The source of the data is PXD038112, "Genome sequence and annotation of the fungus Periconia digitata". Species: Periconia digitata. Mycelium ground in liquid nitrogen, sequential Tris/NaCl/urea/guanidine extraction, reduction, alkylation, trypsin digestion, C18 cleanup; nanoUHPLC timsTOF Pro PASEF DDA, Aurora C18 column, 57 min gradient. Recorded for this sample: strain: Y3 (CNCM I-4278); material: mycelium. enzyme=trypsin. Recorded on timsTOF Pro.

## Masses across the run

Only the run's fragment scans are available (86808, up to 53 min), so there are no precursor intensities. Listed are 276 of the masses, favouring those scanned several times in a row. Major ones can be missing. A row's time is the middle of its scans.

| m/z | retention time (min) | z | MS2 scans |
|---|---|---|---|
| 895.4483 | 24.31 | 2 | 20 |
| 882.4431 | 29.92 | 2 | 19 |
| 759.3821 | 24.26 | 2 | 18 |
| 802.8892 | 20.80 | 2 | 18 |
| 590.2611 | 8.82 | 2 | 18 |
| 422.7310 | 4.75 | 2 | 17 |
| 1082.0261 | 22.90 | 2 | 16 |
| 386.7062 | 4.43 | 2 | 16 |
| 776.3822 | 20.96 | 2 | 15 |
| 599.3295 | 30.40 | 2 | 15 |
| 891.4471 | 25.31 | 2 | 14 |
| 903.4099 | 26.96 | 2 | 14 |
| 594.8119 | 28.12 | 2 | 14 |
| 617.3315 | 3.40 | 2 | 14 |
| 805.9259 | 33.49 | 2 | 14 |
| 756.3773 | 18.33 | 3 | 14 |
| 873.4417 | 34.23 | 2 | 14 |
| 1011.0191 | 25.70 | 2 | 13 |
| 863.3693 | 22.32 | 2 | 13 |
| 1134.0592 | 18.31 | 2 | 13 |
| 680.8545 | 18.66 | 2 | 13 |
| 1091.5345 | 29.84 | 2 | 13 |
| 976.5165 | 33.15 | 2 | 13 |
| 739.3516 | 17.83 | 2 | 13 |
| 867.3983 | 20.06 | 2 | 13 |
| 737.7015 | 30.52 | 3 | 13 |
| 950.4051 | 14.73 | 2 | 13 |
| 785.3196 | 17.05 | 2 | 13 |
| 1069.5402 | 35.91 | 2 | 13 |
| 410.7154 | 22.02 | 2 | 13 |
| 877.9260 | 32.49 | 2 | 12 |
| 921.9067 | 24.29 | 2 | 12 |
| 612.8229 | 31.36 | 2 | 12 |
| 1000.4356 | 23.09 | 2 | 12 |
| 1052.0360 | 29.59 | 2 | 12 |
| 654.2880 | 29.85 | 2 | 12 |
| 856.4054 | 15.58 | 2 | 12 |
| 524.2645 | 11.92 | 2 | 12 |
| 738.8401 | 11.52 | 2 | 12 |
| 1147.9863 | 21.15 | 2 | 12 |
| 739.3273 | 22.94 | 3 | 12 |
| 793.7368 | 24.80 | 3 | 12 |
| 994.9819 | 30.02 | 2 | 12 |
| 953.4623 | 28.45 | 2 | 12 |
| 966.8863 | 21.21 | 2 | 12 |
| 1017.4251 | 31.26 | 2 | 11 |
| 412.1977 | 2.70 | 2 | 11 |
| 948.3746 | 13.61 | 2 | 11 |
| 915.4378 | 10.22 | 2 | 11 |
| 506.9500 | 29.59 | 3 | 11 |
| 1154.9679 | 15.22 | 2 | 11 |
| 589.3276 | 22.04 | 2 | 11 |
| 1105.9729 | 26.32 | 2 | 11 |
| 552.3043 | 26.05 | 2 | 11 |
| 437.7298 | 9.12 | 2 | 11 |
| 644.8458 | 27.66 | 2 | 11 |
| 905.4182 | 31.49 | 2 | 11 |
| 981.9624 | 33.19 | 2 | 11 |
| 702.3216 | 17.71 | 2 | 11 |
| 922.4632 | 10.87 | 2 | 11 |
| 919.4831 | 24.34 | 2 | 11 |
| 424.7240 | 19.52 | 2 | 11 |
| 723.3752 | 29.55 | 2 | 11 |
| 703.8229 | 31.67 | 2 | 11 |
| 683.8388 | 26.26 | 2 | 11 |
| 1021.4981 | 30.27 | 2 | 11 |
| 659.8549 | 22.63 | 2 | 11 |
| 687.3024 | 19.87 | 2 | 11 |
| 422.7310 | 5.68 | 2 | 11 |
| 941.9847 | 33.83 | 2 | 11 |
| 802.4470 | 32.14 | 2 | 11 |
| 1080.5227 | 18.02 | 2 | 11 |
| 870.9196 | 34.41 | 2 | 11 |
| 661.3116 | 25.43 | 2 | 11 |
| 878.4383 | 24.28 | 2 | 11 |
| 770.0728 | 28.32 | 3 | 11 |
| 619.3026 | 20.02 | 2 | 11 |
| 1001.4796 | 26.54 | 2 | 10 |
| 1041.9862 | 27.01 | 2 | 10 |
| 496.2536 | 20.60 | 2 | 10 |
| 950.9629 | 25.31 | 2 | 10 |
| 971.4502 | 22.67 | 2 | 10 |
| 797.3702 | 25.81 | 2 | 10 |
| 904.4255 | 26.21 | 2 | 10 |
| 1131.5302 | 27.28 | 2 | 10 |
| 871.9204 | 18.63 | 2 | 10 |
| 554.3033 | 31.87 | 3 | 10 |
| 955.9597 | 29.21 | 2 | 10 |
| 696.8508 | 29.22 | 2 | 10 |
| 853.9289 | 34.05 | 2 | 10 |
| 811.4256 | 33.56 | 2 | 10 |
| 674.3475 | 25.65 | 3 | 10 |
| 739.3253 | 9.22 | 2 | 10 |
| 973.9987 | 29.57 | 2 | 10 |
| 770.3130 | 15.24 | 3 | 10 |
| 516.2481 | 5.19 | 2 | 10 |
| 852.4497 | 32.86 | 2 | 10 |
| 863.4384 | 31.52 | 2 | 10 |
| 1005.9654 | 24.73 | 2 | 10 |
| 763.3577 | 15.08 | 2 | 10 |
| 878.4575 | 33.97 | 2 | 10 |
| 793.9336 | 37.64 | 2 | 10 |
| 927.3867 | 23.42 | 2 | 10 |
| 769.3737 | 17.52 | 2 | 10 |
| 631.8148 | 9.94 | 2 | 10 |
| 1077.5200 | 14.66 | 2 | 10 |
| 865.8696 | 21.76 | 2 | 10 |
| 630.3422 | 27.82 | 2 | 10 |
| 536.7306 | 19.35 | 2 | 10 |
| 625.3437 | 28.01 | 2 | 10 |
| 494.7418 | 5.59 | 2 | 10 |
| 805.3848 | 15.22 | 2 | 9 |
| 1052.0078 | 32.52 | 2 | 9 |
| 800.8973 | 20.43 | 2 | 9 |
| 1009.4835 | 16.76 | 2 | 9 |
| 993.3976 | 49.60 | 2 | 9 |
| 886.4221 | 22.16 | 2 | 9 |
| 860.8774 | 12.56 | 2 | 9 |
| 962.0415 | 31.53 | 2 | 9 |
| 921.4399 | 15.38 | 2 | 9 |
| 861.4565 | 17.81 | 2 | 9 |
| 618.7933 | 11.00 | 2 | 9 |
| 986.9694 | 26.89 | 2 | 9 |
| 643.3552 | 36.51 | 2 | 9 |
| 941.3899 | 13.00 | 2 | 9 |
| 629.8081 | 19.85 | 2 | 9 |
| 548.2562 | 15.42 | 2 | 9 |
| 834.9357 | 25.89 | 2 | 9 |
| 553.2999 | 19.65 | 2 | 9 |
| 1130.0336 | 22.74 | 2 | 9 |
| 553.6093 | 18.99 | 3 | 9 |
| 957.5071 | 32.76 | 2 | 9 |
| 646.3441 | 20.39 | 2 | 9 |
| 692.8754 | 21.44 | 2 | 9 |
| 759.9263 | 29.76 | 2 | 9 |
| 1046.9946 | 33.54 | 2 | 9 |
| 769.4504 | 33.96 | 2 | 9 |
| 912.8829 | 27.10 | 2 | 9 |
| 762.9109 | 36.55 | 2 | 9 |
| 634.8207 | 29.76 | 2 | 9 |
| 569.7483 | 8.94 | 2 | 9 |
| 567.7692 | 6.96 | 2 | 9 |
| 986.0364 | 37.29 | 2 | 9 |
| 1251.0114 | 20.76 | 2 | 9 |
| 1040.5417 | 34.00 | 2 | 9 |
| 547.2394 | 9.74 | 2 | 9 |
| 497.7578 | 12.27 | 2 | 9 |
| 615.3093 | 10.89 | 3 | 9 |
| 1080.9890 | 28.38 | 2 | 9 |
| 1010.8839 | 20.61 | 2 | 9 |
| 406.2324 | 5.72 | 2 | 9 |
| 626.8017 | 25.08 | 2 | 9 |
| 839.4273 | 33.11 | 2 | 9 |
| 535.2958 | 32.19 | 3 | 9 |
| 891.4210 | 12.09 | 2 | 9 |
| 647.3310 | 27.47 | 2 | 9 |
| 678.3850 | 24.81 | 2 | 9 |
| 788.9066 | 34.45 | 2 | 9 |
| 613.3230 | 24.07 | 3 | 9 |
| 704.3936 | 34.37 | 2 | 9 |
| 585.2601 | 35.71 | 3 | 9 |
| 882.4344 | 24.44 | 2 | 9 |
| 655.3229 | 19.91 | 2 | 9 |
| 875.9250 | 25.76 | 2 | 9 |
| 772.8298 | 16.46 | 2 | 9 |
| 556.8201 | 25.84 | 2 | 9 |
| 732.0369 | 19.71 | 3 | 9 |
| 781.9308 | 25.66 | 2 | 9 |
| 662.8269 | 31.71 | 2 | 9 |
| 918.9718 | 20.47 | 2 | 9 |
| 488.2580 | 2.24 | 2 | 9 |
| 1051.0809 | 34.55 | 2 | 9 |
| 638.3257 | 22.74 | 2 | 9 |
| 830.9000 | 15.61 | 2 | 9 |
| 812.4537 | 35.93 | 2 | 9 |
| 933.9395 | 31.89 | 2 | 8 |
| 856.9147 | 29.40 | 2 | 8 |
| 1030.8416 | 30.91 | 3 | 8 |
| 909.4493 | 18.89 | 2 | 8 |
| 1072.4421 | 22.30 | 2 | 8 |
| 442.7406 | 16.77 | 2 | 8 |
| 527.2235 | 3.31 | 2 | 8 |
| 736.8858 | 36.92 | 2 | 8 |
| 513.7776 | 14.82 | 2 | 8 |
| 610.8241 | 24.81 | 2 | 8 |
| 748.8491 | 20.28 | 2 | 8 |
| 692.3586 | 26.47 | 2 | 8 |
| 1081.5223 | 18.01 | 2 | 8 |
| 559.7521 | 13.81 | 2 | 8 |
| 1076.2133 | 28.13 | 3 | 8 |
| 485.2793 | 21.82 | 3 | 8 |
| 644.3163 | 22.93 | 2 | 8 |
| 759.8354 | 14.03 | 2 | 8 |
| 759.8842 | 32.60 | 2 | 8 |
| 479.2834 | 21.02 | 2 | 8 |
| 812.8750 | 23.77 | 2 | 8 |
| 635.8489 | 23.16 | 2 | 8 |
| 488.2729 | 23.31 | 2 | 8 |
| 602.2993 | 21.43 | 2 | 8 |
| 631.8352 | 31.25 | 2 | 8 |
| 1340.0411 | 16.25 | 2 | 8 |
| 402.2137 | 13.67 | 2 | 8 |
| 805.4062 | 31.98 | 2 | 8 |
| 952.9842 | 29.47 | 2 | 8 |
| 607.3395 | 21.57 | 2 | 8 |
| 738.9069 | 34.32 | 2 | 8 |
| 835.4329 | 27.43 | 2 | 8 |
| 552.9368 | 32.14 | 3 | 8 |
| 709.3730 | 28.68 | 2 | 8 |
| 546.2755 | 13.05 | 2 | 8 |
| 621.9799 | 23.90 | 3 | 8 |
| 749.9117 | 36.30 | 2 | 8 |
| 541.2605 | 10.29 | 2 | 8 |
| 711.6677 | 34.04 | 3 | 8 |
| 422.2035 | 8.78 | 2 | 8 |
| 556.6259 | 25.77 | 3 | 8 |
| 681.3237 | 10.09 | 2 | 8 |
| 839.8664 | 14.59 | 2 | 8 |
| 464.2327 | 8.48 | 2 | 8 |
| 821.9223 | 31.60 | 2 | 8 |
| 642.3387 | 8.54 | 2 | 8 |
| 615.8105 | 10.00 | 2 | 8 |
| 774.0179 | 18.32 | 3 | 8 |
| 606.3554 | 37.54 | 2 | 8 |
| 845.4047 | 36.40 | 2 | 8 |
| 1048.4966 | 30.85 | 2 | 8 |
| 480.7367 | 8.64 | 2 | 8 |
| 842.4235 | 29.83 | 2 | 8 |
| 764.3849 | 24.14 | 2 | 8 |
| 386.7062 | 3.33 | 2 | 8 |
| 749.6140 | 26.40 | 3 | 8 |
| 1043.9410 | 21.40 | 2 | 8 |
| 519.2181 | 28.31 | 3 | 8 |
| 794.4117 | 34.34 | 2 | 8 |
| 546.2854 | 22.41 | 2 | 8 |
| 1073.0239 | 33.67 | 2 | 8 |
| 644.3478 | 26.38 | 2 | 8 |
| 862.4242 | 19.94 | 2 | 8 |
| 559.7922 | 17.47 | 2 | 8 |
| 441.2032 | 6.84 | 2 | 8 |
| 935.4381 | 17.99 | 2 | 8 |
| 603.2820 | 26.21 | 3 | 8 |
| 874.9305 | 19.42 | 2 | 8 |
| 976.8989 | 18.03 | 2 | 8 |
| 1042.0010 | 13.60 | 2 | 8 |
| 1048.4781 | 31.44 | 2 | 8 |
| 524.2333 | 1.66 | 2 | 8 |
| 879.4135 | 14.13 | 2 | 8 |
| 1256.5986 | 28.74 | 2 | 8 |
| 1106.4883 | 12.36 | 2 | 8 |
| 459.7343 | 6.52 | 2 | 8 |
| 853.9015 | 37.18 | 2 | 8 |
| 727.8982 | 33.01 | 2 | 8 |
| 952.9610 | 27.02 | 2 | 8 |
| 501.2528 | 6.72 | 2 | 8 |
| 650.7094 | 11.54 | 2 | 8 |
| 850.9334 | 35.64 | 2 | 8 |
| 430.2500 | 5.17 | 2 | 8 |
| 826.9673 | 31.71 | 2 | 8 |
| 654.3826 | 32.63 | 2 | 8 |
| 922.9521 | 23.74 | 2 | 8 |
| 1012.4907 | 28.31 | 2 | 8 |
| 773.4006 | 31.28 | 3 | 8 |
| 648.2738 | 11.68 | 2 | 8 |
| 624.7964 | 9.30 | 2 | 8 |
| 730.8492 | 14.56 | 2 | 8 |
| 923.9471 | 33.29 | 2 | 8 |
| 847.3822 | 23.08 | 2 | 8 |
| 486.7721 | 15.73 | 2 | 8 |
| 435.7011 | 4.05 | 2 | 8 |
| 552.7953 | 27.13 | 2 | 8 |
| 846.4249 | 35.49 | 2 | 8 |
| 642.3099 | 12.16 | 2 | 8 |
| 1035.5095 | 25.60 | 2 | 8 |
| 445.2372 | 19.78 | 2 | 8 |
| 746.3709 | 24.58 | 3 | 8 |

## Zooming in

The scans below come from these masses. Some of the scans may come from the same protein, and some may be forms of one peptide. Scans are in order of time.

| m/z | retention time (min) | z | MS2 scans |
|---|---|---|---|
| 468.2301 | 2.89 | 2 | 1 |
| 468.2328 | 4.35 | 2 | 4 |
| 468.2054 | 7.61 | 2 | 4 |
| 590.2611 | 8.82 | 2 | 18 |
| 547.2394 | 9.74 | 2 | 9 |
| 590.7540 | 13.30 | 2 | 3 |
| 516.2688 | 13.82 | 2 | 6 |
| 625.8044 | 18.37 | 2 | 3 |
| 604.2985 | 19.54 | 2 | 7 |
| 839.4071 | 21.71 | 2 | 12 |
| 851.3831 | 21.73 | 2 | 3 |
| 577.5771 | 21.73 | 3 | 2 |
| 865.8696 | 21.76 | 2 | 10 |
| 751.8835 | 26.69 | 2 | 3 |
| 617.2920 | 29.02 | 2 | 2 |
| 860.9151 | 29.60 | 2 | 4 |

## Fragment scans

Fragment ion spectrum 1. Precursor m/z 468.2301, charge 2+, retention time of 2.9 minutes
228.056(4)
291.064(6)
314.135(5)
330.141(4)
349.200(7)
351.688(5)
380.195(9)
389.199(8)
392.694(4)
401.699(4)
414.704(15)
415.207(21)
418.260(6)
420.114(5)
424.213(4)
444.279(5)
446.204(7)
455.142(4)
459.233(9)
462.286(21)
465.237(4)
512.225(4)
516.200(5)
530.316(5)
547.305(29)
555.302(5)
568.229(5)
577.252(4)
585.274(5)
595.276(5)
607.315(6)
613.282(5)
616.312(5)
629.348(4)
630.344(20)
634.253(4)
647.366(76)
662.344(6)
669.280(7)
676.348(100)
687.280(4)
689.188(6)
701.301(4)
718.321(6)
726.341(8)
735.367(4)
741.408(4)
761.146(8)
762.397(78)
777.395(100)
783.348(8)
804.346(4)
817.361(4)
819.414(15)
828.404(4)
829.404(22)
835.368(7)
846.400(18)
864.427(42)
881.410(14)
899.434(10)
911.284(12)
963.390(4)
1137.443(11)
Identified fragments: y4 418.26, y5 +E 547.31, y6 +E 676.35, y7 +T 777.40, y7++ 389.20, y8 +S 864.43, b7 718.32, y7-H2O++ 380.20, prec-H2O++ 459.23
Proposed peptide: ASTEESLAK 0.99
From: Uncharacterized protein (PDIGIT_LOCUS7175, A0A9W4UFV2)

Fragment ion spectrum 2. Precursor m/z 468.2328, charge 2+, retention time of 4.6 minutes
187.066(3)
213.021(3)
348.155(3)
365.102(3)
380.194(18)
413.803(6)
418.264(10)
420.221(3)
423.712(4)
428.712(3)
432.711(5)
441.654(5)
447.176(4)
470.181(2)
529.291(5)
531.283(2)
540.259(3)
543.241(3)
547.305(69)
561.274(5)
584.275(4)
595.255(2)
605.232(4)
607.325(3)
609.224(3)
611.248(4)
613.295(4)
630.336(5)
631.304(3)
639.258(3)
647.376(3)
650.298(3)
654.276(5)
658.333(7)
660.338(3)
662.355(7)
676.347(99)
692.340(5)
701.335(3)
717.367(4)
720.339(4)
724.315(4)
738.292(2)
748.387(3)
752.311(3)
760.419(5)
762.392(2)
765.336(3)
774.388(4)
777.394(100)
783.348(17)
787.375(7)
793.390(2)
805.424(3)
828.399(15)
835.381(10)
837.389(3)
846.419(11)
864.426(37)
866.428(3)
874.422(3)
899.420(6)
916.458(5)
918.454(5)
Same precursor as scan 1, but 2 min later. The peaks in common include scan 1's y4, y5, y6, y7 and y8.
Identified fragments: y4 418.26, y5 +E 547.31, y6 +E 676.35, y7 +T 777.39, y8 +S 864.43, b6 605.23, y5-H2O 529.29, y6-H2O 658.33, y7-H2O++ 380.19, y8-H2O 846.42, y8-H2O++ 423.71
Proposed peptide: ASTEESLAK 0.99
From: Uncharacterized protein (PDIGIT_LOCUS7175, A0A9W4UFV2)

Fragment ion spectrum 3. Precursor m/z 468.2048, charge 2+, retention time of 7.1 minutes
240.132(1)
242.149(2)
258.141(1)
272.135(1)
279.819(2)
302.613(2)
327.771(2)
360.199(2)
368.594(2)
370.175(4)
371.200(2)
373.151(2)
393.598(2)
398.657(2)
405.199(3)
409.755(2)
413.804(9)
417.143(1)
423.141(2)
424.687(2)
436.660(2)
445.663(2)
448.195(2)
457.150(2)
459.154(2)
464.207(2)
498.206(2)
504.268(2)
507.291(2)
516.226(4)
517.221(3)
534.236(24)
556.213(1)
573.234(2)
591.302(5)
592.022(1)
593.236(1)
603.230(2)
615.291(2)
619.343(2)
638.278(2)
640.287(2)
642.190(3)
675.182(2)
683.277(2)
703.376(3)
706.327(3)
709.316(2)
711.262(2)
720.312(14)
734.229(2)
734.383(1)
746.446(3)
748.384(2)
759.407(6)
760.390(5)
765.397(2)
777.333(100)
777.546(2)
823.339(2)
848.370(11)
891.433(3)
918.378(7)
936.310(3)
Identified fragments: y4 534.24, y5 +W 720.31, y6 +G 777.33, y7 +A 848.37, y7++ 424.69, y2-H2O 258.14, y4-H2O 516.23
Proposed peptide: SAGWEEEK 0.99
From: Uncharacterized protein (PDIGIT_LOCUS7175, A0A9W4UFV2)

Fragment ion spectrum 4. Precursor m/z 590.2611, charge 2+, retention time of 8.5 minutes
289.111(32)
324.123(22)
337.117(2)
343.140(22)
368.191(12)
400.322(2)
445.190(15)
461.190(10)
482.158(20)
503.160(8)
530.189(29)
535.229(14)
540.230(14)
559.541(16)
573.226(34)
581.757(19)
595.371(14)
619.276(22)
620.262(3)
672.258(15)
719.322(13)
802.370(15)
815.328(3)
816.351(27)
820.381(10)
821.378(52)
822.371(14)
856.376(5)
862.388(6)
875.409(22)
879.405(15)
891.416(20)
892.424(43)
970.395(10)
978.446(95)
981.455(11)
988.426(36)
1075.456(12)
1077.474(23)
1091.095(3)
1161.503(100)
Identified fragments: y5 719.32, y6 +T 820.38, y7 +A 891.42, y8 +S 978.45, b3 +NSS 289.11, b5 +AT 461.19, y6-H2O 802.37, prec-NH3++ 581.76, int(WEQE) 573.23
Proposed peptide: NSSATWEQEK 0.90
From: Uncharacterized protein (PDIGIT_LOCUS7175, A0A9W4UFV2)

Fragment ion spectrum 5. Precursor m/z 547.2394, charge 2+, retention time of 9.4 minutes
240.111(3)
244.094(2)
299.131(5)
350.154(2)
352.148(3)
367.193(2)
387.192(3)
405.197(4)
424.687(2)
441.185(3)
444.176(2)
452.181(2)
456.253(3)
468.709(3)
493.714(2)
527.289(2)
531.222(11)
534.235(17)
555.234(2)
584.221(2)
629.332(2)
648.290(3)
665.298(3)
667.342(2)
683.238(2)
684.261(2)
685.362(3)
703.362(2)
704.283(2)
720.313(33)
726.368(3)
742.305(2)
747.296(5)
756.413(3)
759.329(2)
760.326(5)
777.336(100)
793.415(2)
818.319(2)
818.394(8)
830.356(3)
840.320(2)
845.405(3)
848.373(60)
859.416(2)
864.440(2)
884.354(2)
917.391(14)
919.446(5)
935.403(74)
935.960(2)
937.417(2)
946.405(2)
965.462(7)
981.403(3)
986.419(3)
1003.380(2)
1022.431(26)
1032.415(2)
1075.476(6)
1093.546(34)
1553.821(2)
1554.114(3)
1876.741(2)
Against scan 3, this peptide measures about 158.07 Da heavier. Shared peaks include scan 3's y4, y5, y6, y7 and y7++.
Identified fragments: y3 +EEK 405.20, y4 +E 534.24, y5 +W 720.31, y6 +G 777.34, y7 +A 848.37, y7++ 424.69, y8 +S 935.40, y9 +S 1022.43, b8 818.32, y5-NH3++ 352.15, y6-H2O 759.33, y7-H2O 830.36, y8-H2O 917.39, b4-H2O 299.13
Proposed peptide: ASSAGWEEEK 0.99
From: Uncharacterized protein (PDIGIT_LOCUS7175, A0A9W4UFV2)

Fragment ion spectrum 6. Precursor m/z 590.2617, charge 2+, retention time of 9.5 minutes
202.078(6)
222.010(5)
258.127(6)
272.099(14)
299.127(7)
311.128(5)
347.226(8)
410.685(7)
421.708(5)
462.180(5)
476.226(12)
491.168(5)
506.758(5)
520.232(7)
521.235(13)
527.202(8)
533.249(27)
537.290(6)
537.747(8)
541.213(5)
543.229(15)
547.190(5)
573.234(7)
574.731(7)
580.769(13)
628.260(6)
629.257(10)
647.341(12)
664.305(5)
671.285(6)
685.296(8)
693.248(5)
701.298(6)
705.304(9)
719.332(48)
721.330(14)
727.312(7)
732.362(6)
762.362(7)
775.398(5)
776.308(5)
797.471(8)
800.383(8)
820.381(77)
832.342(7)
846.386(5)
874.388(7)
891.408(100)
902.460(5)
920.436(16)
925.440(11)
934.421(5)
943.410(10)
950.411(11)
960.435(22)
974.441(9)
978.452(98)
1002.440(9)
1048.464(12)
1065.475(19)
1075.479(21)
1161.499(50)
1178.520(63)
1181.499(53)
The same precursor as scan 4. Recurring here: scan 4's y5, y6, y7 and y8.
Identified fragments: y4 533.25, y5 +W 719.33, y6 +T 820.38, y6++ 410.69, y7 +A 891.41, y8 +S 978.45, y9 +S 1065.48, b2 +NS 202.08, b7 776.31, y7-NH3 874.39, y8-H2O 960.44, y9-NH3 1048.46, b6-H2O 629.26
Proposed peptide: NSSATWEQEK 0.99
From: Uncharacterized protein (PDIGIT_LOCUS7175, A0A9W4UFV2)

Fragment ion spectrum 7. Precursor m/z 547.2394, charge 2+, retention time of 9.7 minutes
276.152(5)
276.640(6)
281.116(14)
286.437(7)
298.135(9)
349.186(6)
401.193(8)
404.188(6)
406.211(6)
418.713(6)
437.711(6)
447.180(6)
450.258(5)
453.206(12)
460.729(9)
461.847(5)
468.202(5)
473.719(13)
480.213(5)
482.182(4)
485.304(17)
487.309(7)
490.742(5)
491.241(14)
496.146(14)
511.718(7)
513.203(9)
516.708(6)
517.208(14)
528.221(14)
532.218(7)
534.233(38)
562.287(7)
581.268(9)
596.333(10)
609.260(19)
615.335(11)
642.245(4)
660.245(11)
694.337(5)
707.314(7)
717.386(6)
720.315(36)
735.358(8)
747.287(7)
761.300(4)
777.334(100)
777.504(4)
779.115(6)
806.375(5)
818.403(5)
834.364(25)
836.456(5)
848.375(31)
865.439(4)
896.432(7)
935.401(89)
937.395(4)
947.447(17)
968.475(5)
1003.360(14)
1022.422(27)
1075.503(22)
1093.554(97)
The same precursor as scan 5 and at about the same time. The peaks in common include that scan's y4, y5, y6, y7, y8 and y9.
Identified fragments: y2 +EK 276.15, y4 +EE 534.23, y5 +W 720.32, y6 +G 777.33, y7 +A 848.38, y8 +S 935.40, y8++ 468.20, y9 +S 1022.42, y9++ 511.72, y4-NH3 517.21
Proposed peptide: ASSAGWEEEK 0.99
From: Uncharacterized protein (PDIGIT_LOCUS7175, A0A9W4UFV2)
Likely interfering peptide: LDNHEPQLK (2+, m/z 547.28): b4 480.21, y4 485.30, b5 609.26, b7 834.36, y7 865.44, b8 947.45

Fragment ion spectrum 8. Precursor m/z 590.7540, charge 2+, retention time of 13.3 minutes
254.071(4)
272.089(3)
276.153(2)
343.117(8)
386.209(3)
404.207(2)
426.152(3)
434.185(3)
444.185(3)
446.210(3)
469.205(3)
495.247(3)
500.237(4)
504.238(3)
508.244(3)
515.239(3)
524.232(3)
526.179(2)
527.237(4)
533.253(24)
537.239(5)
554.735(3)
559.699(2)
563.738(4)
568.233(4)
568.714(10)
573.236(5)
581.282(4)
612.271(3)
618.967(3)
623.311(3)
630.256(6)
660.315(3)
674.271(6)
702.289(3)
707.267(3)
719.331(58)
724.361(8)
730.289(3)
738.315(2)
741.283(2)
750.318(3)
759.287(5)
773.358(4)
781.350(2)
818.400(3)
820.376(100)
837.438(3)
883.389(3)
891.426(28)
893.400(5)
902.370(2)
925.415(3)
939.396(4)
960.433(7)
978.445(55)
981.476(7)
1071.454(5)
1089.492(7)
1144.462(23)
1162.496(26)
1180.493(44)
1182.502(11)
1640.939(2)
Against scan 6, this peptide measures about 0.98 Da heavier. The peaks in common include that scan's y4, y5, y6 and y8.
Identified fragments: y2 +EK 276.15, y3 +Q 404.21, y4 +E 533.25, y5 +W 719.33, y6 +T 820.38, y7++ +A 446.21, y8 +S 978.45, y4-H2O 515.24, y8-H2O 960.43, y9-H2O++ 524.23, b3-H2O 272.09, b7-H2O 759.29, int(WEQ) 444.19
Proposed peptide: N[+0.9840]SSATWEQEK 0.98
From: Uncharacterized protein (PDIGIT_LOCUS7175, A0A9W4UFV2)

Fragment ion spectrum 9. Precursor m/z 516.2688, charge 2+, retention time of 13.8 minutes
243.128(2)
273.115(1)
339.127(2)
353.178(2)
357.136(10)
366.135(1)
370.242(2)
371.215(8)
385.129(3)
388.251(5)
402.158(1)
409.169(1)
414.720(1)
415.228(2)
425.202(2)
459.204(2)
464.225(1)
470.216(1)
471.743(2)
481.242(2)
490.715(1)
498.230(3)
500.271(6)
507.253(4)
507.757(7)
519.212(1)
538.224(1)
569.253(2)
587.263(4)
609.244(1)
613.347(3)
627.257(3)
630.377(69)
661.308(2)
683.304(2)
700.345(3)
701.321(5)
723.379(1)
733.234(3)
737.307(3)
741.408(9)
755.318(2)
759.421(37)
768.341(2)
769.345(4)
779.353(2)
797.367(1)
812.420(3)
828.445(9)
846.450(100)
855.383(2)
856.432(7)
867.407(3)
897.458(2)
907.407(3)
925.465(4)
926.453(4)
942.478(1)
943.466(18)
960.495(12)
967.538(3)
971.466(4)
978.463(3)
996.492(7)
Identified fragments: y3 +QLK 388.25, y5 +LE 630.38, y6 +E 759.42, y7 +S 846.45, y8 +N 960.50, b3 +ANS 273.12, b4 +E 402.16, y3-H2O 370.24, y4-NH3 500.27, y5-NH3 613.35, y6-H2O 741.41, y6-H2O++ 371.22, y7-H2O 828.45, y7-H2O++ 414.72, y8-H2O 942.48, y8-NH3 943.47, y8-H2O++ 471.74, b4-NH3 385.13, b6-NH3 627.26, b7-NH3 755.32, b8-H2O 867.41, prec-H2O++ 507.25, prec-NH3++ 507.76, int(SELE) 459.20
Proposed peptide: ANSELEQLK 0.99
From: Uncharacterized protein (PDIGIT_LOCUS7175, A0A9W4UFV2)

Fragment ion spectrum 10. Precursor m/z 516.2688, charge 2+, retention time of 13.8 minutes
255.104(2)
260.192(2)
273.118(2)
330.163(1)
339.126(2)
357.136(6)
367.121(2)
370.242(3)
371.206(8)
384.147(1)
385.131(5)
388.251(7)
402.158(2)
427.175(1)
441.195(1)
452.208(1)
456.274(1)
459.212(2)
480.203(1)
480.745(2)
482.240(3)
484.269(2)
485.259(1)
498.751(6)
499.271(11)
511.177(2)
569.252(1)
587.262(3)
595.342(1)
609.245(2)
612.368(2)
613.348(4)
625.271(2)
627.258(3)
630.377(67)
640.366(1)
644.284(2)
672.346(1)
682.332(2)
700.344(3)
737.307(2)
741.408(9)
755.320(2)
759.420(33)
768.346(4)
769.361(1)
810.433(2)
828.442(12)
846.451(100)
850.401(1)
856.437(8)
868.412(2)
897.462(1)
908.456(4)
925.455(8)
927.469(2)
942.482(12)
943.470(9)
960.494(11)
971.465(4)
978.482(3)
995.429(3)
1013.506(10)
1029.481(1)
The same precursor as scan 9 and at about the same time. Shared peaks include scan 9's b3, b4, y3, y5, y6, y7 and y8.
Identified fragments: y2 +LK 260.19, y3 +Q 388.25, y5 +LE 630.38, y6 +E 759.42, y7 +S 846.45, y8 +N 960.49, y8++ 480.75, b3 +ANS 273.12, b4 +E 402.16, b6 +LE 644.28, y3-H2O 370.24, y5-H2O 612.37, y5-NH3 613.35, y6-H2O 741.41, y6-H2O++ 371.21, y7-H2O 828.44, y8-H2O 942.48, y8-NH3 943.47, b3-H2O 255.10, b4-H2O 384.15, b4-NH3 385.13, b6-NH3 627.26, b7-NH3 755.32, int(SEL) 330.16, int(LEQL) 484.27
Proposed peptide: ANSELEQLK 0.99
From: Uncharacterized protein (PDIGIT_LOCUS7175, A0A9W4UFV2)

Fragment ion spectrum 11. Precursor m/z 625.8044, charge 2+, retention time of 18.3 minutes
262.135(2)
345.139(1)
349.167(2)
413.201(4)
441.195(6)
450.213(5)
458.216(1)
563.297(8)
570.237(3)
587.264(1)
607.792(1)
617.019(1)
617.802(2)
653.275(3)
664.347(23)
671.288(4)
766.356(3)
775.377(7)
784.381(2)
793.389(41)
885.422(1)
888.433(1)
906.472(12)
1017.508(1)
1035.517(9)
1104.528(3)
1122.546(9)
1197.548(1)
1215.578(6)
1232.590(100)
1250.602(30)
Identified fragments: y2 +DK 262.14, y3 +S 349.17, y4 +T 450.21, y5 +L 563.30, y6 +T 664.35, y7 +E 793.39, y8 +I 906.47, y9 +E 1035.52, y10 +S 1122.55, b3 +QSE 345.14, b4 +I 458.22, b5 +E 587.26, y7-H2O 775.38, y9-H2O 1017.51, y10-H2O 1104.53, b4-NH3 441.20, b5-NH3 570.24, b6-NH3 671.29, b7-NH3 784.38, b8-NH3 885.42, prec 1250.60
Proposed peptide: QSEIETLTSDK 0.99
From: Uncharacterized protein (PDIGIT_LOCUS7175, A0A9W4UFV2)

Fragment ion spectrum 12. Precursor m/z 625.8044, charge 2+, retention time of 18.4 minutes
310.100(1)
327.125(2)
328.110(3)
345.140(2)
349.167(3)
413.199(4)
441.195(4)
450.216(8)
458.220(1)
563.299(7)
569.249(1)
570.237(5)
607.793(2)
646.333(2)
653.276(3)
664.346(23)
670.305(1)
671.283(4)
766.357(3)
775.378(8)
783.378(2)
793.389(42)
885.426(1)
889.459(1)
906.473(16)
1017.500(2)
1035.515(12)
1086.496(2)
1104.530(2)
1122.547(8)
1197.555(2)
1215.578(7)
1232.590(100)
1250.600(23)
The same precursor as scan 11 and at about the same time. Shared peaks include that scan's y3, y4, y5, y6, y7, y8, y9 and y10.
Identified fragments: y3 +SDK 349.17, y4 +T 450.22, y5 +L 563.30, y6 +T 664.35, y7 +E 793.39, y8 +I 906.47, y9 +E 1035.52, y10 +S 1122.55, b3 +QSE 345.14, b4 +I 458.22, y6-H2O 646.33, y7-H2O 775.38, y9-H2O 1017.50, y10-H2O 1104.53, b3-H2O 327.13, b3-NH3 328.11, b4-NH3 441.20, b5-H2O 569.25, b5-NH3 570.24, b6-H2O 670.31, b6-NH3 671.28, b7-H2O 783.38, b10-H2O 1086.50, prec 1250.60
Proposed peptide: QSEIETLTSDK 0.99
From: Uncharacterized protein (PDIGIT_LOCUS7175, A0A9W4UFV2)

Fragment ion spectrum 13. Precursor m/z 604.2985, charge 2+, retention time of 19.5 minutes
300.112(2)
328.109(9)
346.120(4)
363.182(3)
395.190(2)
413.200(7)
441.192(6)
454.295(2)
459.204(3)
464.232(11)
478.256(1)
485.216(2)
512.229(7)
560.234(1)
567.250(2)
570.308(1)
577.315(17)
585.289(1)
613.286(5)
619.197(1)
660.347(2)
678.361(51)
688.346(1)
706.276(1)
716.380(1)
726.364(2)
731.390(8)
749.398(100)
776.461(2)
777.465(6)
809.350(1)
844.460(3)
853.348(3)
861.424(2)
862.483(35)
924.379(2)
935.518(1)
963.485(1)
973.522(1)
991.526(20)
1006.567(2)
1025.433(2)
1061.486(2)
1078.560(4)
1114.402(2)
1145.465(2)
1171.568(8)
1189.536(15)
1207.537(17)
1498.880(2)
Identified fragments: y3 +SEK 363.18, y4 +T 464.23, y5 +L 577.32, y6 +T 678.36, y7 +A 749.40, y8 +I 862.48, y9 +E 991.53, y10 +S 1078.56, b3 +ESE 346.12, b4 +I 459.20, b10 1061.49, y6-H2O 660.35, y7-H2O 731.39, y8-H2O 844.46, y9-H2O 973.52, b3-H2O 328.11, b4-H2O 441.19, b5-H2O 512.23, b6-H2O 613.29, b7-H2O 726.36
Proposed peptide: ESEIATLTSEK 0.99
From: Uncharacterized protein (PDIGIT_LOCUS7175, A0A9W4UFV2)

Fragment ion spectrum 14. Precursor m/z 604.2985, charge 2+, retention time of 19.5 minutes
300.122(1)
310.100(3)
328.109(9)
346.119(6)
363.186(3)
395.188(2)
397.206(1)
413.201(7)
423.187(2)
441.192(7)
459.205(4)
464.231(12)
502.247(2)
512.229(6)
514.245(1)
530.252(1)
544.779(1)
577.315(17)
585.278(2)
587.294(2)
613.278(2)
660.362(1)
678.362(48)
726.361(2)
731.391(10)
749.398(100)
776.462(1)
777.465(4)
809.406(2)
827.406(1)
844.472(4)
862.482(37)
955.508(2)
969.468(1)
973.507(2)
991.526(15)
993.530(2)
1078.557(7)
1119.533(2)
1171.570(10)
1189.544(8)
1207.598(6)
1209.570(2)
The same precursor as scan 13 and at about the same time. The peaks in common include scan 13's y3, y4, y5, y6, y7, y8, y9 and y10.
Identified fragments: y3 +SEK 363.19, y4 +T 464.23, y5 +L 577.32, y6 +T 678.36, y7 +A 749.40, y8 +I 862.48, y9 +E 991.53, y10 +S 1078.56, b3 +ESE 346.12, b4 +I 459.21, y7-H2O 731.39, y8-H2O 844.47, y9-H2O 973.51, b3-H2O 328.11, b4-H2O 441.19, b5-H2O 512.23, b6-H2O 613.28, b7-H2O 726.36, b8-H2O 827.41, prec 1207.60
Proposed peptide: ESEIATLTSEK 0.99
From: Uncharacterized protein (PDIGIT_LOCUS7175, A0A9W4UFV2)

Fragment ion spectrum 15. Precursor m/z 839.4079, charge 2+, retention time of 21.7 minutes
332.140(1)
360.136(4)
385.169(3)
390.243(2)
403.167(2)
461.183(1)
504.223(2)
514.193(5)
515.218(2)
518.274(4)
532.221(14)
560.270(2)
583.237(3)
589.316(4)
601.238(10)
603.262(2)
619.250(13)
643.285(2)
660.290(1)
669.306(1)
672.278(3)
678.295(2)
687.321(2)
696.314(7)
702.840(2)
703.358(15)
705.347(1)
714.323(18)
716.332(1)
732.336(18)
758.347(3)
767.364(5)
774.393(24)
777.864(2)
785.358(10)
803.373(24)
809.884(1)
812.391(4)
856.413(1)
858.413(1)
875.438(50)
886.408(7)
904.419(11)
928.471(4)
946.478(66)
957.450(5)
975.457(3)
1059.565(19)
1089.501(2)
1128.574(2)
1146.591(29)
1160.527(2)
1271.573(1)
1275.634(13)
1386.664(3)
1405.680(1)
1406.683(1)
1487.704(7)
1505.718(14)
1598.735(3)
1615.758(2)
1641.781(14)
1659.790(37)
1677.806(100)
Identified fragments: y4 518.27, y5 +A 589.32, y6 +N 703.36, y7 +A 774.39, y8 +T 875.44, y9 +A 946.48, y10 +L 1059.57, y11 +S 1146.59, y12 +E 1275.63, y13++ +E 702.84, y14 +T 1505.72, b5 532.22, b6 +S 619.25, b7 +L 732.34, b8 +A 803.37, b9 +T 904.42, b10 +A 975.46, b11 +N 1089.50, b12 +A 1160.53, y8-NH3 858.41, y9-H2O 928.47, y11-H2O 1128.57, y13-H2O 1386.66, y14-H2O 1487.70, b4-H2O 385.17, b6-H2O 601.24, b7-H2O 714.32, b8-H2O 785.36, b9-H2O 886.41, b10-H2O 957.45, b13-H2O 1271.57, a5 504.22, prec 1677.81, int(TTE) 332.14, int(TEE) 360.14, int(TTEE) 461.18
Proposed peptide: ATTEESLATANAELEK 0.99
From: Uncharacterized protein (PDIGIT_LOCUS7175, A0A9W4UFV2)

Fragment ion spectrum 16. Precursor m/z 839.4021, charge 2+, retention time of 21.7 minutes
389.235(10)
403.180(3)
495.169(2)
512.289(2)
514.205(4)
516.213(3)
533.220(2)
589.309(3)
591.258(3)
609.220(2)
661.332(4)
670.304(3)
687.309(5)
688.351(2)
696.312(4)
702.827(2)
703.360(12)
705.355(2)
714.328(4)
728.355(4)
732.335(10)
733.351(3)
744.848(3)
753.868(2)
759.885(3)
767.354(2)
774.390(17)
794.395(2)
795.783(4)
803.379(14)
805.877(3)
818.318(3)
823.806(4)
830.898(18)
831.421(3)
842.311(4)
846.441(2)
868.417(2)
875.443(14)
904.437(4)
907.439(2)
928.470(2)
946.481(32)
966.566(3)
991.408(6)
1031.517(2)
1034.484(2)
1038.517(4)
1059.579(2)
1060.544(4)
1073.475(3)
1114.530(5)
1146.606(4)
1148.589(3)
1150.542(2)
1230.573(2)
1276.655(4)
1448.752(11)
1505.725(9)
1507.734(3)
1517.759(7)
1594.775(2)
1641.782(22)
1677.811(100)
The same precursor as scan 15 and at about the same time. Recurring here: that scan's y5, y6, y7, y8, y9, y10, y11 and y14.
Identified fragments: y3 +LEK 389.24, y5 +AE 589.31, y6 +N 703.36, y7 +A 774.39, y8 +T 875.44, y9 +A 946.48, y10 +L 1059.58, y11 +S 1146.61, y14 +TEE 1505.73, b4 403.18, b7 +ESL 732.34, b8 +A 803.38, b9 +T 904.44, y9-H2O 928.47, y14-NH3++ 744.85, b5-H2O 514.21, b7-H2O 714.33, prec-NH3++ 830.90, prec 1677.81
Proposed peptide: ATTEESLATANAELEK 0.99
From: Uncharacterized protein (PDIGIT_LOCUS7175, A0A9W4UFV2)

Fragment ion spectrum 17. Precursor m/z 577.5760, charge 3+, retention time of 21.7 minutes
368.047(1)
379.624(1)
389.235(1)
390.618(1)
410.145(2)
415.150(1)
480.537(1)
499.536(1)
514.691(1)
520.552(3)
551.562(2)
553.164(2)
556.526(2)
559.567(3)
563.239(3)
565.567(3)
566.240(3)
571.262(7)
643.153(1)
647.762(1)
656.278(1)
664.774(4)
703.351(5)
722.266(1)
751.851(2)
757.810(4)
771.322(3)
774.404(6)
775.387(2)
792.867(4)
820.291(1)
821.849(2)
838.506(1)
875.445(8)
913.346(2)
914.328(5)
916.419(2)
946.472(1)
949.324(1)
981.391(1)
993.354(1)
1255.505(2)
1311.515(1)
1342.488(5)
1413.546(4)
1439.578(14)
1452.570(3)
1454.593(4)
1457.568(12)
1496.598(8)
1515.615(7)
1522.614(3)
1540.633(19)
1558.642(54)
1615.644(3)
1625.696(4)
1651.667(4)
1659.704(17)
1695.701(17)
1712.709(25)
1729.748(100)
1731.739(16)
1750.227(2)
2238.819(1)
Relative to scan 15, this peptide measures about 52.90 Da heavier. Recurring here: scan 15's y6, y7, y8 and y9. Shifted by that mass: scan 15's y14 to 1558.64.
Identified fragments: y3 +LEK 389.24, y6 +NAE 703.35, y7 +A 774.40, y8 +T 875.45, y9 +A 946.47, y12++ +E[+52.9115]SL 664.77, y13 +E 1457.57, y14 +T 1558.64, y15 +T 1659.70, b13 1342.49, y12-NH3 1311.52, y12-NH3++ 656.28, y13-H2O 1439.58, y14-H2O 1540.63, y14-NH3++ 771.32, y15-NH3++ 821.85
Proposed peptide: ATTEESLATANAELEK and an iron(III) ion in place of three protons (+52.911 Da), position not fixed by the fragments 0.90
From: Uncharacterized protein (PDIGIT_LOCUS7175, A0A9W4UFV2)

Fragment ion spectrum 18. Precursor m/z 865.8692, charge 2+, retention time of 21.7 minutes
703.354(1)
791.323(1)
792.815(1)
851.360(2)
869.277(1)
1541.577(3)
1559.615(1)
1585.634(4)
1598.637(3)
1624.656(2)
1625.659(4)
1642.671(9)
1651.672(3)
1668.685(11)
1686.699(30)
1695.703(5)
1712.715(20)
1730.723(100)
Identified fragments: y6 703.35, y15-NH3 1642.67, prec 1730.72
Proposed peptide: ATTEESLATANAELEK + an iron(III) ion in place of three protons (+52.911 Da) (site open) 0.40
From: Uncharacterized protein (PDIGIT_LOCUS7175, A0A9W4UFV2), if the peptide is right

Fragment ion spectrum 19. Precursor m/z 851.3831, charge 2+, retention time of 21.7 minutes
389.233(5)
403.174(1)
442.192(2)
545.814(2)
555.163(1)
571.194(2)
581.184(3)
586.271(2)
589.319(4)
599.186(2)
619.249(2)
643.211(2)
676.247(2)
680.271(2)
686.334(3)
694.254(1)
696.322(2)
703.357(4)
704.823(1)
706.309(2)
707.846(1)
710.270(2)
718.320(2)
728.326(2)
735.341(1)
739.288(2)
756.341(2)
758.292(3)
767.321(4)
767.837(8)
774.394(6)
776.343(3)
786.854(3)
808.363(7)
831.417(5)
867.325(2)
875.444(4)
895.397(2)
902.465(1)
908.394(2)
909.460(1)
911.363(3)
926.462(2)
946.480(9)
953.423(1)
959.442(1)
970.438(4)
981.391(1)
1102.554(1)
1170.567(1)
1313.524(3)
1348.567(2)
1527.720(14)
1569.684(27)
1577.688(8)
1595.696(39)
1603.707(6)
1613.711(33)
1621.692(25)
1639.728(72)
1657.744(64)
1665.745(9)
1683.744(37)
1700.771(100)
Identified fragments: y3 +LEK 389.23, y5 +AE 589.32, y6 +N 703.36, y7 +A 774.39, y8 +T 875.44, y9 +A 946.48, b6 643.21, b13 1313.52, y6-NH3 686.33, y13-NH3++ 706.31, y14-H2O++ 756.34, y15-NH3 1613.71, b10-H2O 981.39
Proposed peptide: ATTEESLATANAELEK plus an aluminium ion in place of three protons (+23.958 Da), site not determined 0.40
From: Uncharacterized protein (PDIGIT_LOCUS7175, A0A9W4UFV2), if the peptide is right

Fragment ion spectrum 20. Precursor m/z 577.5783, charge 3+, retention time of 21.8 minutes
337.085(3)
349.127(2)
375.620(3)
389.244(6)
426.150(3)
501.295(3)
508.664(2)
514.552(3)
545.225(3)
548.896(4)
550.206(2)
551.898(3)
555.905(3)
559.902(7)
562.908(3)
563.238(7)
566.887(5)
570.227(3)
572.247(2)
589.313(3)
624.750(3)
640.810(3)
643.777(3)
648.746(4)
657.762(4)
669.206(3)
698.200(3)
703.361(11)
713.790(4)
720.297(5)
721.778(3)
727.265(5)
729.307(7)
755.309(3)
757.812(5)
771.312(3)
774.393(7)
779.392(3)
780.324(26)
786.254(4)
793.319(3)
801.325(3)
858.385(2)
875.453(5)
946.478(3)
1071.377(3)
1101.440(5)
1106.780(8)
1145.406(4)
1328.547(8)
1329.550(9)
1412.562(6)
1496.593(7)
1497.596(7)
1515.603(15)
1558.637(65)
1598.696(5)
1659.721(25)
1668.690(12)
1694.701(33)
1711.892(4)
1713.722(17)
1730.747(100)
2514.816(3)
Same precursor as scan 17 and at about the same time. The peaks in common include scan 17's y3, y6, y7, y8, y9, y14 and y15.
Identified fragments: y3 +LEK 389.24, y5 +AE 589.31, y6 +N 703.36, y7 +A 774.39, y8 +T 875.45, y9 +A 946.48, y12 +E[+52.9115]SL 1328.55, y13++ +E 729.31, y14 +T 1558.64, y15 +T 1659.72, y13-H2O++ 720.30, y14-NH3++ 771.31, y12 isotope 1329.55
Proposed peptide: ATTEESLATANAELEK plus an iron(III) ion in place of three protons (+52.911 Da), site not determined 0.90
From: Uncharacterized protein (PDIGIT_LOCUS7175, A0A9W4UFV2)

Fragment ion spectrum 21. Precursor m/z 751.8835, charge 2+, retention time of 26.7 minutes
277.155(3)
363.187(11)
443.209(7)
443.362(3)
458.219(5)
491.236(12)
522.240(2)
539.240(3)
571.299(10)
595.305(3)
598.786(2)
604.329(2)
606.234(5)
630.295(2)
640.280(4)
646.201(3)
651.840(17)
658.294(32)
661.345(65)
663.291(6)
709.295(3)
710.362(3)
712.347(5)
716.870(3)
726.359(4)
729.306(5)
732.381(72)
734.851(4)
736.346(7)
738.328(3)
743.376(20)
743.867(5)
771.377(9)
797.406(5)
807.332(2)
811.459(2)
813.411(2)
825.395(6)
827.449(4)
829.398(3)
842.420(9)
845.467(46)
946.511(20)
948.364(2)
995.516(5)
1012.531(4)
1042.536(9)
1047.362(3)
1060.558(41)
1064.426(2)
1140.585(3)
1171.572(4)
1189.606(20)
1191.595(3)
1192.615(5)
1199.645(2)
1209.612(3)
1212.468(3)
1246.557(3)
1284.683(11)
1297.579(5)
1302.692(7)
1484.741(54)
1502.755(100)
Identified fragments: y3 +SEK 363.19, y4 +Q 491.24, y5 +L 604.33, y6 +G 661.35, y7 +A 732.38, y8 +I 845.47, y9 +T 946.51, y10 +N 1060.56, y11 +E 1189.61, y11++ 595.31, y12 +L 1302.69, y12++ 651.84, b4 443.21, b6 +NT 658.29, b7 +I 771.38, b8 +A 842.42, b10 +GL 1012.53, b11 +Q 1140.59, y8-H2O 827.45, y10-H2O 1042.54, y11-H2O 1171.57, y12-H2O 1284.68, b5-H2O 539.24, b6-H2O 640.28, b8-NH3 825.40, b10-NH3 995.52, b12-H2O 1209.61, prec-NH3++ 743.38, prec 1502.76, int(LENT) 458.22
Proposed peptide: AELENTIAGLQSEK 0.99
From: Uncharacterized protein (PDIGIT_LOCUS7175, A0A9W4UFV2)

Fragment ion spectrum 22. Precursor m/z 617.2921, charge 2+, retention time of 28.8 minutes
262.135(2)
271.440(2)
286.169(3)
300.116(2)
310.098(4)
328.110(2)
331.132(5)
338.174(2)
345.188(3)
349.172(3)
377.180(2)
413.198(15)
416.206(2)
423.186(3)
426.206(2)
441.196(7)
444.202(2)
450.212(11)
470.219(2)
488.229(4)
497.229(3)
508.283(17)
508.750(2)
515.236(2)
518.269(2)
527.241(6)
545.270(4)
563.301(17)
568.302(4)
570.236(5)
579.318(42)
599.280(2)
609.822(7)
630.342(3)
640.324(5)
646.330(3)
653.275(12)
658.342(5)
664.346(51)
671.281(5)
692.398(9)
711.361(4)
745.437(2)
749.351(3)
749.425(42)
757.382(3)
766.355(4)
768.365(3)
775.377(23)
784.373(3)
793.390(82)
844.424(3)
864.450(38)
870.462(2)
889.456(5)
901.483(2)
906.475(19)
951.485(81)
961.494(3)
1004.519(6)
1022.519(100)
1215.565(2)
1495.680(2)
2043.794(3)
Against scan 11, the neutral mass is about 17.02 Da lighter. The peaks in common include scan 11's y2, y3, y4, y5, y6, y7 and y8. Moved by the same mass: scan 11's b3 to 328.11, b4 to 441.20, b5 to 570.24.
Identified fragments: y2 +DK 262.14, y3 +S 349.17, y4 +T 450.21, y5 +L 563.30, y6 +T 664.35, y7 +E 793.39, y8 +I 906.48, y9++ +E 518.27, b3 +[-17.0265]-QSE 328.11, b4 +I 441.20, b5 +E 570.24, b6 +T 671.28, b7 +L 784.37, y6-H2O 646.33, y7-H2O 775.38, y8-NH3 889.46, b3-H2O 310.10, b4-H2O 423.19, b6-H2O 653.28, b7-H2O 766.36, a3 300.12, a4 413.20
Proposed peptide: [-17.0265]-QSEIETLTSDK 0.99
From: Uncharacterized protein (PDIGIT_LOCUS7175, A0A9W4UFV2)

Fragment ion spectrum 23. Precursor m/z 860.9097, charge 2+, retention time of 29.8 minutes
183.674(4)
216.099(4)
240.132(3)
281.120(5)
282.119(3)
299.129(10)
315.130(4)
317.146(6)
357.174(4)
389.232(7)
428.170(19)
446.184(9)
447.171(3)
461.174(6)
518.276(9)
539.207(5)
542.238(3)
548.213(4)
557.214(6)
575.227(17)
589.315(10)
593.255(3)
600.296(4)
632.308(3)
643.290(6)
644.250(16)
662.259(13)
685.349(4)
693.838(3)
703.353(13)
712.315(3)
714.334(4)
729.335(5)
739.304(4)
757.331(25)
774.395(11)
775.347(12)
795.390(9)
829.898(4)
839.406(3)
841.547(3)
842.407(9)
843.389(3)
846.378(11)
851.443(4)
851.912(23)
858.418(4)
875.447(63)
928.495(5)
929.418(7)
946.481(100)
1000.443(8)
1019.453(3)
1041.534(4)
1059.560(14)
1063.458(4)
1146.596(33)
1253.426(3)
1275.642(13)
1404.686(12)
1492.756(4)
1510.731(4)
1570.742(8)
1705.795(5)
Relative to scan 15, the neutral mass is about 43.00 Da heavier. Recurring here: scan 15's y5, y6, y7, y8, y9, y10, y11 and y12. Shifted by that mass: that scan's b5 to 575.23, b6 to 662.26, b7 to 775.35, b8 to 846.38.
Identified fragments: y3 +LEK 389.23, y4 +E 518.28, y5 +A 589.32, y6 +N 703.35, y7 +A 774.40, y8 +T 875.45, y9 +A 946.48, y10 +L 1059.56, y11 +S 1146.60, y12 +E 1275.64, y13 +E 1404.69, b2 +[+43.0058]-AT 216.10, b3 +T 317.15, b4 +E 446.18, b5 +E 575.23, b6 +S 662.26, b7 +L 775.35, b8 +A 846.38, y6-H2O 685.35, y8-NH3 858.42, y10-H2O 1041.53, y13-H2O++ 693.84, y15-NH3++ 795.39, b3-H2O 299.13, b4-H2O 428.17, b5-H2O 557.21, b6-H2O 644.25, b7-H2O 757.33, b9-H2O 929.42, b10-H2O 1000.44, prec-H2O++ 851.91, int(NAE) 315.13, int(TEES) 447.17
Proposed peptide: [+43.0058]-ATTEESLATANAELEK 0.85
From: Uncharacterized protein (PDIGIT_LOCUS7175, A0A9W4UFV2)

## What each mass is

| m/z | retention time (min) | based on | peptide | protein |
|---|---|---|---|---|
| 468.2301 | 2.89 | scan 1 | ASTEESLAK | Uncharacterized protein (A0A9W4UFV2) |
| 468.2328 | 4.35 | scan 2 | ASTEESLAK | Uncharacterized protein (A0A9W4UFV2) |
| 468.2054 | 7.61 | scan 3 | SAGWEEEK | Uncharacterized protein (A0A9W4UFV2) |
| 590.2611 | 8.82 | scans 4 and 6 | NSSATWEQEK | Uncharacterized protein (A0A9W4UFV2) |
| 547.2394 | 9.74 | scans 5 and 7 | ASSAGWEEEK | Uncharacterized protein (A0A9W4UFV2) |
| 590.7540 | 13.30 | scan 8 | N[+0.9840]SSATWEQEK | Uncharacterized protein (A0A9W4UFV2) |
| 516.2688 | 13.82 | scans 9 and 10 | ANSELEQLK | Uncharacterized protein (A0A9W4UFV2) |
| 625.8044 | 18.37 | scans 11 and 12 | QSEIETLTSDK | Uncharacterized protein (A0A9W4UFV2) |
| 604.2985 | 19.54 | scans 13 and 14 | ESEIATLTSEK | Uncharacterized protein (A0A9W4UFV2) |
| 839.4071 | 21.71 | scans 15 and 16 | ATTEESLATANAELEK | Uncharacterized protein (A0A9W4UFV2) |
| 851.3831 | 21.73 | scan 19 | ATTEESLATANAELEK and an aluminium ion in place of three protons (+23.958 Da), position not fixed by the fragments (only a guess) | Uncharacterized protein (A0A9W4UFV2), if the peptide is right |
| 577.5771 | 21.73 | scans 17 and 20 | ATTEESLATANAELEK plus an iron(III) ion in place of three protons (+52.911 Da), site not determined | Uncharacterized protein (A0A9W4UFV2) |
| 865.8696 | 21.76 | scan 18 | ATTEESLATANAELEK + an iron(III) ion in place of three protons (+52.911 Da) (site open) (only a guess) | Uncharacterized protein (A0A9W4UFV2), if the peptide is right |
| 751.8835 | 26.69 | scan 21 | AELENTIAGLQSEK | Uncharacterized protein (A0A9W4UFV2) |
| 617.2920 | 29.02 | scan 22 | [-17.0265]-QSEIETLTSDK | Uncharacterized protein (A0A9W4UFV2) |
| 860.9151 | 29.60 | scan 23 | [+43.0058]-ATTEESLATANAELEK | Uncharacterized protein (A0A9W4UFV2) |

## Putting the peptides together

- Scans 1, 2, 3, 4, 5, 6, 7, 8, 9, 10, 11, 12, 13, 14, 15, 16, 17, 20, 21, 22 and 23: 9 peptides of Uncharacterized protein (PDIGIT_LOCUS7175, A0A9W4UFV2). These scans cover residues 293-306, 319-357, 370-396 and 399-408 of its 1320 residues. Scans 18 and 19 may belong here too.